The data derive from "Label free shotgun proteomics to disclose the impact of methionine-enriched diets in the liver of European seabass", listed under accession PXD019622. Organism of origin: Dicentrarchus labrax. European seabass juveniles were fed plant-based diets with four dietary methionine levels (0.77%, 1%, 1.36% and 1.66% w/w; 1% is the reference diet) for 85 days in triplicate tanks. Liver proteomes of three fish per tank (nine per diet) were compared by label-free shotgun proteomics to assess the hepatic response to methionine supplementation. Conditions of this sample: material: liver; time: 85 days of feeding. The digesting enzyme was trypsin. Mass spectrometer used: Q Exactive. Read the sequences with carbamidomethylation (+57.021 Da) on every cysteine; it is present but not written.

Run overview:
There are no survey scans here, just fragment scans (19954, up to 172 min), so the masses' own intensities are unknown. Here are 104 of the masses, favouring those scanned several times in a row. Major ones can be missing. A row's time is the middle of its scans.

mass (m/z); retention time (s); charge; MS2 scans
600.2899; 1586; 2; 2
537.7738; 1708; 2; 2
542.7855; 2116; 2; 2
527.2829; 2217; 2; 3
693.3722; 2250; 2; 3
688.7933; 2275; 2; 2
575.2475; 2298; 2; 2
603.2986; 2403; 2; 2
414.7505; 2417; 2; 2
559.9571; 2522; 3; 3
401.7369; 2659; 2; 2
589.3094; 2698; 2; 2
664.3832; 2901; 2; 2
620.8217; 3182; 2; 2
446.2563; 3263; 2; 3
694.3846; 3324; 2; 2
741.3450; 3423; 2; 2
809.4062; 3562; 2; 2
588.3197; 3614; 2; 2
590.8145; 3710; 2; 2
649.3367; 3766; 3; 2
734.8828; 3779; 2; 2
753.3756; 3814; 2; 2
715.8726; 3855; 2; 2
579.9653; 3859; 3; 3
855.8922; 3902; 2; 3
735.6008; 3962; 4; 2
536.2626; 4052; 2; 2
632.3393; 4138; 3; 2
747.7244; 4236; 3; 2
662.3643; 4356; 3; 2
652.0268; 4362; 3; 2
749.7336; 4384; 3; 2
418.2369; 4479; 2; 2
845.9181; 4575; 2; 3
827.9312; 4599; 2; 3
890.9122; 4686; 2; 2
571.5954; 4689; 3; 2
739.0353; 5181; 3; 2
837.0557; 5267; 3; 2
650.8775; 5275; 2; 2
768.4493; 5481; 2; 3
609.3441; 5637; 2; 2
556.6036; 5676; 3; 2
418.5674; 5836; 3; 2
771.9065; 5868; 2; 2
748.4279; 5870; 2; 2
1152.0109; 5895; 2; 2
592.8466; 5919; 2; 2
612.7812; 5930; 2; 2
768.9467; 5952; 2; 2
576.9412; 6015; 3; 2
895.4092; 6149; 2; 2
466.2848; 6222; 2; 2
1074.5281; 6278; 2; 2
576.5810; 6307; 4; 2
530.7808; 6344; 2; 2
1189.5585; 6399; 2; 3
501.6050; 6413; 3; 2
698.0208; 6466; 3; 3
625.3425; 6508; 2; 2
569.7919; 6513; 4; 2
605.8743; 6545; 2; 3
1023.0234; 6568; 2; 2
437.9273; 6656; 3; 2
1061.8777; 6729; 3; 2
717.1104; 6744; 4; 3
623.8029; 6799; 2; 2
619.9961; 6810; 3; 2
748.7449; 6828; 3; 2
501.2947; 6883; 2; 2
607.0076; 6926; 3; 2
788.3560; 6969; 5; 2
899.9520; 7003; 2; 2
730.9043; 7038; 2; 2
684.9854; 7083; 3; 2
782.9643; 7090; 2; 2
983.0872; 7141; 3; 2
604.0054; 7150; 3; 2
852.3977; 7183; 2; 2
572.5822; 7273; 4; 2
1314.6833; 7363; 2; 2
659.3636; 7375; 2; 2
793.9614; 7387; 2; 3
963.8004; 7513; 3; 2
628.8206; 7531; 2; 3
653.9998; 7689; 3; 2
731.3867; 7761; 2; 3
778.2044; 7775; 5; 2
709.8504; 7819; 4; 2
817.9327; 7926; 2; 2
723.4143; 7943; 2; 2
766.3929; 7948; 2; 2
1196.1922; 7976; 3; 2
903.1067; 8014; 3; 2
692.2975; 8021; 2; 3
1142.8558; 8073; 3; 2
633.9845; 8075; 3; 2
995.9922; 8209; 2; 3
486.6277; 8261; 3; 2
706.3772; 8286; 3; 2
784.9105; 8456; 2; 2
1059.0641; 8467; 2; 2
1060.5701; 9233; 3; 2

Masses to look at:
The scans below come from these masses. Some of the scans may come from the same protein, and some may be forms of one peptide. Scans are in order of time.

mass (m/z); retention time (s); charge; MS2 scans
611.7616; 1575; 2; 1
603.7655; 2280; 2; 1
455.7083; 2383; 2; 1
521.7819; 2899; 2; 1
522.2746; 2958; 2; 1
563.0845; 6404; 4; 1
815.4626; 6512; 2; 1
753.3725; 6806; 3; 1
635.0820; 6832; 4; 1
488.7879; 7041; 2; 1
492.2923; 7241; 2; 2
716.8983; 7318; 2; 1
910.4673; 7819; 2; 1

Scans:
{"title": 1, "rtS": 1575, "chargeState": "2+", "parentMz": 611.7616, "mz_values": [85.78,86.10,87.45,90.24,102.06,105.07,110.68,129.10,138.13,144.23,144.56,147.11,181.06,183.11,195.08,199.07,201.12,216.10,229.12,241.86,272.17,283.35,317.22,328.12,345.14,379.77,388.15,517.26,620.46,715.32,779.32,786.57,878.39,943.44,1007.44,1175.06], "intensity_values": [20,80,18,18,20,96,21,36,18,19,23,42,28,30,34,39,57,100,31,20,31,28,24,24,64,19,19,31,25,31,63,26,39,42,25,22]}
Identified fragments:
272.17: y2 +PR
517.26: y4 +MN
779.32: y6 +M[Oxidation]D
878.39: y7 +V
1007.44: y8 +E
216.10: b2 +SQ
345.14: b3 +E
715.32: y6-CH4SO
943.44: y8-CH4SO
199.07: b2-NH3
328.12: b3-NH3
102.06: Imm-E
Top hit: SQEVM[Oxidation]DMNPR [0.95]; or SQEVMDM[Oxidation]NPR [0.05]
Positional isomers that this scan does not fully resolve.
From: Glutathione S-transferase rho (A0A8P4G7K0)

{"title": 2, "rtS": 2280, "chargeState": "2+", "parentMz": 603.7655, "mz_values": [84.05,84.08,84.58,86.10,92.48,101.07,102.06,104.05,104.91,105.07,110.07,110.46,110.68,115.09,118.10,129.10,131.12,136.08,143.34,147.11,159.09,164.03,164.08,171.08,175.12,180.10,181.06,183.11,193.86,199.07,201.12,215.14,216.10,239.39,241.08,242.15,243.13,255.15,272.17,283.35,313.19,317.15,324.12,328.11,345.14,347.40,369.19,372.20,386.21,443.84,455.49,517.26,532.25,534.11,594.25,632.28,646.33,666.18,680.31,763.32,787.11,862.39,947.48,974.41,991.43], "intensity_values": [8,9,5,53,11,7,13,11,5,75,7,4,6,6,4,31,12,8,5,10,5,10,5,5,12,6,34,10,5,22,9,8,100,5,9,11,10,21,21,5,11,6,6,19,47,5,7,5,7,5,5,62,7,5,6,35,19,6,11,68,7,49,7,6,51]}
Against scan 1, this peptide measures about 15.99 Da lighter. Recurring here: scan 1's b2, b3, y2 and y4. Moved by the same mass: that scan's y6 to 763.32, y7 to 862.39, y8 to 991.43.
Identified fragments:
175.12: y1 +R
272.17: y2 +P
386.21: y3 +N
517.26: y4 +M
632.28: y5 +D
763.32: y6 +M
862.39: y7 +V
991.43: y8 +E
216.10: b2 +SQ
345.14: b3 +E
255.15: y2-NH3
369.19: y3-NH3
974.41: y8-NH3
199.07: b2-NH3
328.11: b3-NH3
317.15: a3
84.05: Imm-E-H2O
101.07: Imm-Q
102.06: Imm-E
104.05: Imm-M
Top hit: SQEVMDMNPR [0.99]
From: Glutathione S-transferase rho (A0A8P4G7K0)

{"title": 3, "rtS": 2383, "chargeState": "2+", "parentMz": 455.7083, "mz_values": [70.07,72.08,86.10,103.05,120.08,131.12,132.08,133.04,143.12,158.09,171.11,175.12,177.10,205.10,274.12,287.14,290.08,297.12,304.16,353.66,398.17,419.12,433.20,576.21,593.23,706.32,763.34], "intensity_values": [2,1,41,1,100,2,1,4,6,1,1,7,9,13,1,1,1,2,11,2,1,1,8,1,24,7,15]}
Identified fragments:
175.12: y1 +R
304.16: y2 +E
433.20: y3 +E
593.23: y4 +C
297.12: y4++
706.32: y5 +L
353.66: y5++
763.34: y6 +G
205.10: b2 +FG
158.09: y1-NH3
287.14: y2-NH3
576.21: y4-NH3
177.10: a2
143.12: int GL-CO
171.11: int GL
274.12: int LC
290.08: int CE
419.12: int CEE
86.10: Imm-L/I
120.08: Imm-F
133.04: Imm-C(cam)
Top hit: FGLCEER [0.99]
From: Glutathione S-transferase rho (A0A8P4G7K0)

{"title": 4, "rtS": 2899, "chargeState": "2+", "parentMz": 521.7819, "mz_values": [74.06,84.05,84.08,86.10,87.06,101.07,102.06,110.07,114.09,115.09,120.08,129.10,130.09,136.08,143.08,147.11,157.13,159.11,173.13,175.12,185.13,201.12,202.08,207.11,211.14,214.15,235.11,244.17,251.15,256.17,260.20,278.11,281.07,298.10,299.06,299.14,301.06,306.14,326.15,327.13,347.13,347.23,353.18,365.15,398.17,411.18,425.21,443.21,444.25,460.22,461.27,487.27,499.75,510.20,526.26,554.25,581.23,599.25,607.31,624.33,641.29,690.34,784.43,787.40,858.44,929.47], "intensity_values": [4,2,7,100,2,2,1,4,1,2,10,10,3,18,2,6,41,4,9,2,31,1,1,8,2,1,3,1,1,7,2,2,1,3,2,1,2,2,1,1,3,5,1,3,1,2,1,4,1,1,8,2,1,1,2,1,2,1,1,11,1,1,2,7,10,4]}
Identified fragments:
147.11: y1 +K
260.20: y2 +L
347.23: y3 +S
461.27: y4 +N
624.33: y5 +Y
787.40: y6 +Y
858.44: y7 +A
929.47: y8 +A
185.13: b2 +LA
256.17: b3 +A
129.10: y1-H2O
130.09: y1-NH3
444.25: y4-NH3
607.31: y5-NH3
157.13: a2
115.09: int AA-CO
143.08: int AA
173.13: int SL-CO
201.12: int SL
202.08: int NS
207.11: int AY-CO
235.11: int AY
278.11: int YN
299.14: int YY-CO
306.14: int AAY
327.13: int YY
347.13: int YNS-H2O
365.15: int YNS
398.17: int AYY
84.08: Imm-K-NH3
86.10: Imm-L/I
87.06: Imm-N
136.08: Imm-Y
Top hit: LAAYYNSLK [0.99]
From: Glutathione S-transferase rho (A0A8P4G7K0)

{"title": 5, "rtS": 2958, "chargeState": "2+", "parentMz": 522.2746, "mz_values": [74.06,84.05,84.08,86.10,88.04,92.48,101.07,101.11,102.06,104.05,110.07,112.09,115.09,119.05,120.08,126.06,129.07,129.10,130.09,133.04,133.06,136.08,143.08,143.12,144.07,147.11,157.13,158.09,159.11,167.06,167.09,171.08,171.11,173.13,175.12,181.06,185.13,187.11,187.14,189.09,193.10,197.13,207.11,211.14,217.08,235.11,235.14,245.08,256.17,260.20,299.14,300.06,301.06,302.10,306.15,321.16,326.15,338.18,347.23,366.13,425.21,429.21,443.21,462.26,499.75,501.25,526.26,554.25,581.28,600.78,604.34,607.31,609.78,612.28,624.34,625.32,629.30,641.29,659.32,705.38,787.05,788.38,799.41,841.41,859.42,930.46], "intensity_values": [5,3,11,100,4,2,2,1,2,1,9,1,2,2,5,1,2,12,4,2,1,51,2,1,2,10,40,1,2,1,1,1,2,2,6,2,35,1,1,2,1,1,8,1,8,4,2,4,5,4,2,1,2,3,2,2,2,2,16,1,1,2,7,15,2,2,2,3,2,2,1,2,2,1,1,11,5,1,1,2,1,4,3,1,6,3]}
Against scan 4, this peptide measures about 0.99 Da heavier. The peaks in common include scan 4's b2, b3, y1, y2 and y3. Moved by the same mass: that scan's y4 to 462.26, y5 to 625.32, y6 to 788.38, y7 to 859.42, y8 to 930.46.
Identified fragments:
147.11: y1 +K
260.20: y2 +L
347.23: y3 +S
462.26: y4 +N[Deamidated]
625.32: y5 +Y
788.38: y6 +Y
859.42: y7 +A
930.46: y8 +A
185.13: b2 +LA
256.17: b3 +A
129.10: y1-H2O
130.09: y1-NH3
607.31: y5-H2O
841.41: y7-H2O
157.13: a2
115.09: int AA-CO
143.08: int AA
207.11: int AY-CO
235.11: int AY
306.15: int AAY
366.13: int YN[Deamidated]S
84.08: Imm-K-NH3
86.10: Imm-L/I
101.11: Imm-K
136.08: Imm-Y
Top hit: LAAYYN[Deamidated]SLK [0.99]
From: Glutathione S-transferase rho (A0A8P4G7K0)

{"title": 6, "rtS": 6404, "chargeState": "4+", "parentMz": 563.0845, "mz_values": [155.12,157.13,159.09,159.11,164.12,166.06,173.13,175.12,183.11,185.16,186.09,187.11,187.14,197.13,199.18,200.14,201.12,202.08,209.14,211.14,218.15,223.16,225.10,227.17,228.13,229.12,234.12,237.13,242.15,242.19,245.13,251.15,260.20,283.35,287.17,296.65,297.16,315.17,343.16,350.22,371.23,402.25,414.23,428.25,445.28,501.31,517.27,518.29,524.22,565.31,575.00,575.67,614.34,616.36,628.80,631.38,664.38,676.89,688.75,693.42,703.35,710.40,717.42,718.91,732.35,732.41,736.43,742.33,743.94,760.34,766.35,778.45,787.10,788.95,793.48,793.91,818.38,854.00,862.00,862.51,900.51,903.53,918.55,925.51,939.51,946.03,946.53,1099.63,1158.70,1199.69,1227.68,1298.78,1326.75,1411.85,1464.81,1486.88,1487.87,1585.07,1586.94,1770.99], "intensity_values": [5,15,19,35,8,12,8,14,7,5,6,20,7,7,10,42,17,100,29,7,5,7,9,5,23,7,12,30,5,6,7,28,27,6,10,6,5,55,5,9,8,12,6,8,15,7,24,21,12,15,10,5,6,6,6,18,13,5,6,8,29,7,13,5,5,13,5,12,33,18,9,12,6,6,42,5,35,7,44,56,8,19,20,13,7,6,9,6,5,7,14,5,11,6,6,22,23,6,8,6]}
Identified fragments:
260.20: y2 +LK
445.28: y4 +GQ
903.53: y8
1158.70: y10 +VR
693.42: y12++ +NL
1486.88: y13 +T
743.94: y13++
793.48: y14++ +V
862.00: y15++ +H
575.00: y15+++
918.55: y16++ +I
717.42: y19+++ +SNI
187.11: b2 +VS
414.23: b4 +NI
664.38: b6 +IH
242.19: y2-H2O
371.23: y3-NH3
428.25: y4-NH3
159.11: a2
297.16: int SNI-H2O
315.17: int SNI
350.22: int IHV
862.51: y15++ 13C
1487.87: y13 13C
Top hit: VSNIIHVTNLVRPFTLGQLK [0.99]
From: Apoptotic chromatin condensation inducer 1b (acin1b, A0A8C4E5M5)

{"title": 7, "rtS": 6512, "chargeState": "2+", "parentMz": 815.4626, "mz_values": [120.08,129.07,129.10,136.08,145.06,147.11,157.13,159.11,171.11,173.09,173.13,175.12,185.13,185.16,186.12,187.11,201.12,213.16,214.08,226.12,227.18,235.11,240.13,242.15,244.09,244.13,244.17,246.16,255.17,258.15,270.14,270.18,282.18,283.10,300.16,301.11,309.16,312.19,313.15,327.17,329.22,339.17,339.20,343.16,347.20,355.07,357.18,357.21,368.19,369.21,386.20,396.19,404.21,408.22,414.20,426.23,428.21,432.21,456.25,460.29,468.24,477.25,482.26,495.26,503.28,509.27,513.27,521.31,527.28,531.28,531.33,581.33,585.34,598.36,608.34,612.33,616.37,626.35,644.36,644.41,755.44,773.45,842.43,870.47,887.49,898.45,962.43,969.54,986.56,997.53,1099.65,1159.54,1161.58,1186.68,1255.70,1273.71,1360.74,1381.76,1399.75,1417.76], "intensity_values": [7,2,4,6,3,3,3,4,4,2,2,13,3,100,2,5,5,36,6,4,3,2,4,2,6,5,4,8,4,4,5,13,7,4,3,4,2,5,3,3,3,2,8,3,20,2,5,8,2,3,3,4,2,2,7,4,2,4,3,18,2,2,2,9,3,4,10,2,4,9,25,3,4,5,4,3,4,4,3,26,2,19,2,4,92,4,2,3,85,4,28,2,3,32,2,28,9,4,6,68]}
Identified fragments:
175.12: y1 +R
246.16: y2 +A
347.20: y3 +T
460.29: y4 +L
531.33: y5 +A
644.41: y6 +L
773.45: y7 +E
887.49: y8 +N
986.56: y9 +V
1099.65: y10 +L
1186.68: y11 +S
1273.71: y12 +S
1360.74: y13 +S
1417.76: y14 +G
213.16: b2 +VI
270.18: b3 +G
357.21: b4 +S
531.28: b6 +SS
644.36: b7 +L
755.44: y7-H2O
870.47: y8-NH3
969.54: y9-NH3
1255.70: y12-H2O
1399.75: y14-H2O
339.20: b4-H2O
426.23: b5-H2O
513.27: b6-H2O
626.35: b7-H2O
185.16: a2
329.22: a4
503.28: a6
616.37: a7
145.06: int GS
157.13: int LA-CO
171.11: int IG
173.09: int TA
173.13: int SL-CO
185.13: int LA
201.12: int SL
240.13: int IGS-H2O
244.09: int NE
258.15: int IGS
339.17: int NEL-H2O
343.16: int VNE
357.18: int NEL
428.21: int NELA
456.25: int LVNE
Top hit: VIGSSSLVNELALTAR [0.99]
From: Delta(3,5)-Delta(2,4)-dienoyl-CoA isomerase, mitochondrial (ech1, A0A8C4DRS6)

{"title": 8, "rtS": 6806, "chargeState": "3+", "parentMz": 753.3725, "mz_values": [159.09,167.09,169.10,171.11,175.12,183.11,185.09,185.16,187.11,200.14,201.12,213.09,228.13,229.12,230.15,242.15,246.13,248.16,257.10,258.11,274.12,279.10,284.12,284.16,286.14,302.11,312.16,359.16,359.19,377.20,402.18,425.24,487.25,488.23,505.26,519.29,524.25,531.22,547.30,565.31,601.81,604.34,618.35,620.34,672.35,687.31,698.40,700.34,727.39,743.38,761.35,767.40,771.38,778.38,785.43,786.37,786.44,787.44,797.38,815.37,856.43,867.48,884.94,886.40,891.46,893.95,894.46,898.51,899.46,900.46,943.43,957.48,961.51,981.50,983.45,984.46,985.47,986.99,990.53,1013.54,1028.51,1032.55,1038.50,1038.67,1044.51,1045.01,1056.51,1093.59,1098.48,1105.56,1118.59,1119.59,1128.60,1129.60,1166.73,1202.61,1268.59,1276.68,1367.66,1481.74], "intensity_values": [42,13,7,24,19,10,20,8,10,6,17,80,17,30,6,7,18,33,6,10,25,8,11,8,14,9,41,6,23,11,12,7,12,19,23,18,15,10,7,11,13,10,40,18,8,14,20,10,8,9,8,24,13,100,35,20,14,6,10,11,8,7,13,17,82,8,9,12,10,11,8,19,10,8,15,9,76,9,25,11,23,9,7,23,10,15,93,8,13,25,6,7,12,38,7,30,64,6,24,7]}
Identified fragments:
248.16: y2 +TK
377.20: y3 +E
505.26: y4 +Q
618.35: y5 +L
778.38: y6 +C
891.46: y7 +L
990.53: y8 +V
1105.56: y9 +D
1202.61: y10 +P
601.81: y10++
893.95: y15++
986.99: y16++ +W
1044.51: y17++ +D
171.11: b2 +GL
286.14: b3 +D
727.39: b6 +WVR
856.43: b7 +E
985.47: b8 +E
1056.51: b9 +A
1268.59: b11 +PD
1367.66: b12 +V
230.15: y2-H2O
359.19: y3-H2O
487.25: y4-H2O
488.23: y4-NH3
761.35: y6-NH3
1038.50: b9-H2O
957.48: a8
1028.51: a9
169.10: int AP
185.09: int PD-CO
201.12: int LD-CO
213.09: int PD
229.12: int LD
242.15: int LQ
246.13: int LC-CO
258.11: int QE
274.12: int LC
284.12: int APD
302.11: int DW
312.16: int PDV
359.16: int QET
402.18: int CLQ
425.24: int PDVL
531.22: int CLQE
159.09: Imm-W
894.46: y15++ 13C
1045.01: y17++ 13C
Top hit: GLDWVREEAPDVLCLQETK [0.99]
From: exodeoxyribonuclease III (apex1, A0A8C4E3B2)

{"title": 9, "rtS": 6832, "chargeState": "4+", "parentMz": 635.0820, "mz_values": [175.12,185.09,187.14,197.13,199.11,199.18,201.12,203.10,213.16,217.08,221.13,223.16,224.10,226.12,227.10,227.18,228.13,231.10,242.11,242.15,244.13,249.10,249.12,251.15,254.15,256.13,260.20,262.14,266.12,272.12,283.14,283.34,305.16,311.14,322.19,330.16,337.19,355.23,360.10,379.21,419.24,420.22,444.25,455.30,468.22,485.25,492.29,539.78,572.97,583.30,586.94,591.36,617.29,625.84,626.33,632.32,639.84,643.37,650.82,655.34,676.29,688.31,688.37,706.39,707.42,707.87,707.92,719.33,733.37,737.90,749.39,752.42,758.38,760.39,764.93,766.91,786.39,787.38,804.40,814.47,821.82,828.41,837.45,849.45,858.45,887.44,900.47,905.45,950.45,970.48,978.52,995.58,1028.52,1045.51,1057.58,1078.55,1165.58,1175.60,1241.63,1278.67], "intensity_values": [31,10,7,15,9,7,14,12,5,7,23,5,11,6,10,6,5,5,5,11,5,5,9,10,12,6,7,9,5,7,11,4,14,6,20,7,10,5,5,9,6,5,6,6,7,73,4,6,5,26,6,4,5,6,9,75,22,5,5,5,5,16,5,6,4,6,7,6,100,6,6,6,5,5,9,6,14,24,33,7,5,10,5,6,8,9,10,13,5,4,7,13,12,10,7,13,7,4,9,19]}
Identified fragments:
175.12: y1 +R
322.19: y2 +F
485.25: y3 +Y
632.32: y4 +F
733.37: y5 +T
804.40: y6 +A
905.45: y7 +T
201.12: b2 +SL
444.25: b4 +KD
688.31: b6 +ED
787.38: b7 +V
900.47: b8 +L
1028.52: b9 +Q
1165.58: b10 +H
583.30: b10++
1278.67: b11 +L
639.84: b11++
688.37: b12++ +P
737.90: b13++ +V
305.16: y2-NH3
468.22: y3-NH3
786.39: y6-H2O
887.44: y7-H2O
1045.51: y9-H2O
1241.63: y11-H2O
858.45: b16-H2O++
185.09: int TT-H2O
197.13: int PV
203.10: int TT
213.16: int VL
221.13: int TF-CO
223.16: int HL-CO
242.15: int LQ
244.13: int KD
249.12: int TF
251.15: int HL
254.15: int PVG
266.12: int QH
283.14: int FY-CO
311.14: int FY
360.10: int DED
379.21: int LQH
492.29: int LQHL
Top hit: SLKDEDVLQHLPVGTTATFYFR [0.99]
From: Very-long-chain enoyl-CoA reductase (tecrb, A0A8P4G4A5)

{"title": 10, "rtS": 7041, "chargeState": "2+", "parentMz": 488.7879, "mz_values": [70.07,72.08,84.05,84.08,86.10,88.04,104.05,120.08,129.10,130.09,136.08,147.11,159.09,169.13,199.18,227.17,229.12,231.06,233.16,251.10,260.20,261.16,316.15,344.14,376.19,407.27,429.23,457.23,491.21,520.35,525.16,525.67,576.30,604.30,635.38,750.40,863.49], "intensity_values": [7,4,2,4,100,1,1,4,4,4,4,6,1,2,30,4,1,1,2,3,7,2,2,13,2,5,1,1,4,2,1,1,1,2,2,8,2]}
Identified fragments:
147.11: y1 +K
260.20: y2 +L
407.27: y3 +F
520.35: y4 +L
635.38: y5 +D
750.40: y6 +D
863.49: y7 +L
227.17: b2 +LL
457.23: b4 +DD
129.10: y1-H2O
130.09: y1-NH3
199.18: a2
429.23: a4
229.12: int LD
231.06: int DD
233.16: int LF-CO
261.16: int LF
344.14: int LDD
376.19: int DLF
491.21: int DDLF
84.08: Imm-K-NH3
86.10: Imm-L/I
88.04: Imm-D
120.08: Imm-F
Top hit: LLDDLFLK [0.99]
From: Apoptotic chromatin condensation inducer 1b (acin1b, A0A8C4E5M5)

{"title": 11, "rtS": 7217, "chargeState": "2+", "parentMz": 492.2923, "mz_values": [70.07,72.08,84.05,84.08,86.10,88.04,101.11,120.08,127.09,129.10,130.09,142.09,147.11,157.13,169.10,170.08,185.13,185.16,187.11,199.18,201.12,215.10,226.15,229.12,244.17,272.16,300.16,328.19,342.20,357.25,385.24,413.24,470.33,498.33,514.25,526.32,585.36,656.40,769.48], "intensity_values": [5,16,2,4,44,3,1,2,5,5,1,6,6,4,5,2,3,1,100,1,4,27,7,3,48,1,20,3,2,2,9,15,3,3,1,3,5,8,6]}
Identified fragments:
147.11: y1 +K
244.17: y2 +P
357.25: y3 +I
470.33: y4 +L
585.36: y5 +D
656.40: y6 +A
769.48: y7 +L
385.24: y7++
215.10: b2 +DV
328.19: b3 +L
514.25: b5 +AD
129.10: y1-H2O
130.09: y1-NH3
226.15: y2-H2O
88.04: a1
187.11: a2
157.13: int LA-CO
185.13: int LA
201.12: int DL-CO
229.12: int DL
300.16: int LAD
342.20: int DLI
413.24: int LADL
70.07: Imm-P
72.08: Imm-V
84.08: Imm-K-NH3
86.10: Imm-L/I
101.11: Imm-K
Top hit: DVLADLIPK [0.99]
From: Citrate synthase (CS, A0A172EAL9)

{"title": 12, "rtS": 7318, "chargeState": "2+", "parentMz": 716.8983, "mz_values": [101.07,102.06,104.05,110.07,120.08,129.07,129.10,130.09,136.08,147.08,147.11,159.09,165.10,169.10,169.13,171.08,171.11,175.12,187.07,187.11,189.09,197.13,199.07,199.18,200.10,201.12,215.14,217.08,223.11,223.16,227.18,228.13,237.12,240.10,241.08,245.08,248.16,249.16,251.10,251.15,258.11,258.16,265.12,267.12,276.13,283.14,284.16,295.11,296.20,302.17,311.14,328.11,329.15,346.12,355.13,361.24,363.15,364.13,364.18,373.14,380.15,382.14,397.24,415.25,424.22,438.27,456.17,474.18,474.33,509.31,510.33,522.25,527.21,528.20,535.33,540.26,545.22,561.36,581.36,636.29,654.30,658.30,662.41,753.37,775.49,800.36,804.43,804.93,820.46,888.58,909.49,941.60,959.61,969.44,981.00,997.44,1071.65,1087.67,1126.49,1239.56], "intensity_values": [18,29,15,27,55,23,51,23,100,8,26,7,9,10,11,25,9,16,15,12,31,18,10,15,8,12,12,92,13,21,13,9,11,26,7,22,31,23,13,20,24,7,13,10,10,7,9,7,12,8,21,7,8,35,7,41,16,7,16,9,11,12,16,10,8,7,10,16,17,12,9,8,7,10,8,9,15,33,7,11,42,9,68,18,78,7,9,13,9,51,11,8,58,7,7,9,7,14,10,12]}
Identified fragments:
147.11: y1 +K
248.16: y2 +T
361.24: y3 +L
474.33: y4 +I
561.36: y5 +S
662.41: y6 +T
775.49: y7 +L
888.58: y8 +L
959.61: y9 +A
1087.67: y10 +Q
217.08: b2 +TD
346.12: b3 +E
474.18: b4 +Q
545.22: b5 +A
658.30: b6 +L
129.10: y1-H2O
130.09: y1-NH3
941.60: y9-H2O
535.33: y10-H2O++
199.07: b2-H2O
328.11: b3-H2O
456.17: b4-H2O
527.21: b5-H2O
528.20: b5-NH3
753.37: b7-H2O
189.09: a2
284.16: int LTS-H2O
302.17: int LTS
311.14: int EQA-H2O
329.15: int EQA
355.13: int DEQ-H2O
373.14: int DEQ
415.25: int LLTS
101.07: Imm-Q
102.06: Imm-E
Top hit: TDEQALLTSILTK [0.99]
From: Ragulator complex protein LAMTOR1 (lamtor1, A0A8P4GNH6)

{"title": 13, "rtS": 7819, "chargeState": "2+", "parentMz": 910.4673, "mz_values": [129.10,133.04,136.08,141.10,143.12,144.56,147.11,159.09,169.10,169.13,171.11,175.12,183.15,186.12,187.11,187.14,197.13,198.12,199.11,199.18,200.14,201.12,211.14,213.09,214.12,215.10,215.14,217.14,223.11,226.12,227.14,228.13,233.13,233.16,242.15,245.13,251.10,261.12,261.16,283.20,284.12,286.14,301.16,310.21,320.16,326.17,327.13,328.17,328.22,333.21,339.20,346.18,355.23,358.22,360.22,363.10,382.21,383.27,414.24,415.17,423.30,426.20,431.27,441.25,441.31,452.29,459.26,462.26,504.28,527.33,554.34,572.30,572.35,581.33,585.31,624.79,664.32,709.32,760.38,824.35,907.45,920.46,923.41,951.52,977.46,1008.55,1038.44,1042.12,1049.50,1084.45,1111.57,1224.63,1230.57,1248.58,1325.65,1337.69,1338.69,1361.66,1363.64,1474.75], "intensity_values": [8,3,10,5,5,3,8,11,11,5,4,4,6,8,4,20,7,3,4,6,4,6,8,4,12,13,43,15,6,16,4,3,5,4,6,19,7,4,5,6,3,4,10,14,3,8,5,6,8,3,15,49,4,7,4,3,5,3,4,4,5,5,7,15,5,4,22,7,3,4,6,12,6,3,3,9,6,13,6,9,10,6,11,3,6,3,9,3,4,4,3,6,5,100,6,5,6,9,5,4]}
Identified fragments:
147.11: y1 +K
333.21: y3 +SV
462.26: y4 +E
664.32: y6 +SD
824.35: y7 +C
923.41: y8 +V
1038.44: y9 +D
1248.58: y11 +PL
624.79: y11++
1361.66: y12 +L
1474.75: y13 +L
215.14: b2 +TL
346.18: b3 +M
459.26: b4 +L
572.35: b5 +L
129.10: y1-H2O
1230.57: y11-H2O
197.13: b2-H2O
328.17: b3-H2O
441.25: b4-H2O
554.34: b5-H2O
187.14: a2
431.27: a4
169.10: int SV-H2O
183.15: int LP-CO
187.11: int SV
211.14: int LP
215.10: int DV
217.14: int LM-CO
245.13: int LM
326.17: int PLD
358.22: int LML
363.10: int CSD
133.04: Imm-C(cam)
Top hit: TLMLLPLDVCSDESVK [0.99]
From: Retinol dehydrogenase (rdh8a, A0A8P4PWK9)

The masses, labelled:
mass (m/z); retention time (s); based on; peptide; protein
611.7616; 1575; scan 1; SQEVM[Oxidation]DMNPR (site uncertain); Glutathione S-transferase rho (A0A8P4G7K0)
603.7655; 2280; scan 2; SQEVMDMNPR; Glutathione S-transferase rho (A0A8P4G7K0)
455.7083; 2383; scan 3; FGLCEER; Glutathione S-transferase rho (A0A8P4G7K0)
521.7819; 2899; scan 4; LAAYYNSLK; Glutathione S-transferase rho (A0A8P4G7K0)
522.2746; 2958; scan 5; LAAYYN[Deamidated]SLK; Glutathione S-transferase rho (A0A8P4G7K0)
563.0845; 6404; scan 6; VSNIIHVTNLVRPFTLGQLK; acin1b
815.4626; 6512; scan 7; VIGSSSLVNELALTAR; ech1
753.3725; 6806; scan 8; GLDWVREEAPDVLCLQETK; apex1
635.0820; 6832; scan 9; SLKDEDVLQHLPVGTTATFYFR; tecrb
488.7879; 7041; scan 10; LLDDLFLK; acin1b
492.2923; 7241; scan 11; DVLADLIPK; Citrate synthase (A0A172EAL9)
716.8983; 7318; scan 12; TDEQALLTSILTK; lamtor1
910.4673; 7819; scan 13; TLMLLPLDVCSDESVK; rdh8a

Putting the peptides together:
- Scans 1, 2, 3, 4 and 5: 3 peptides of Glutathione S-transferase rho (A0A8P4G7K0). These scans cover residues 45-54, 159-165 and 169-177 of its 203 residues.
- Scans 6 and 10: 2 peptides of Apoptotic chromatin condensation inducer 1b (acin1b, A0A8C4E5M5). These scans cover residues 884-903 and 1099-1106 of its 1228 residues.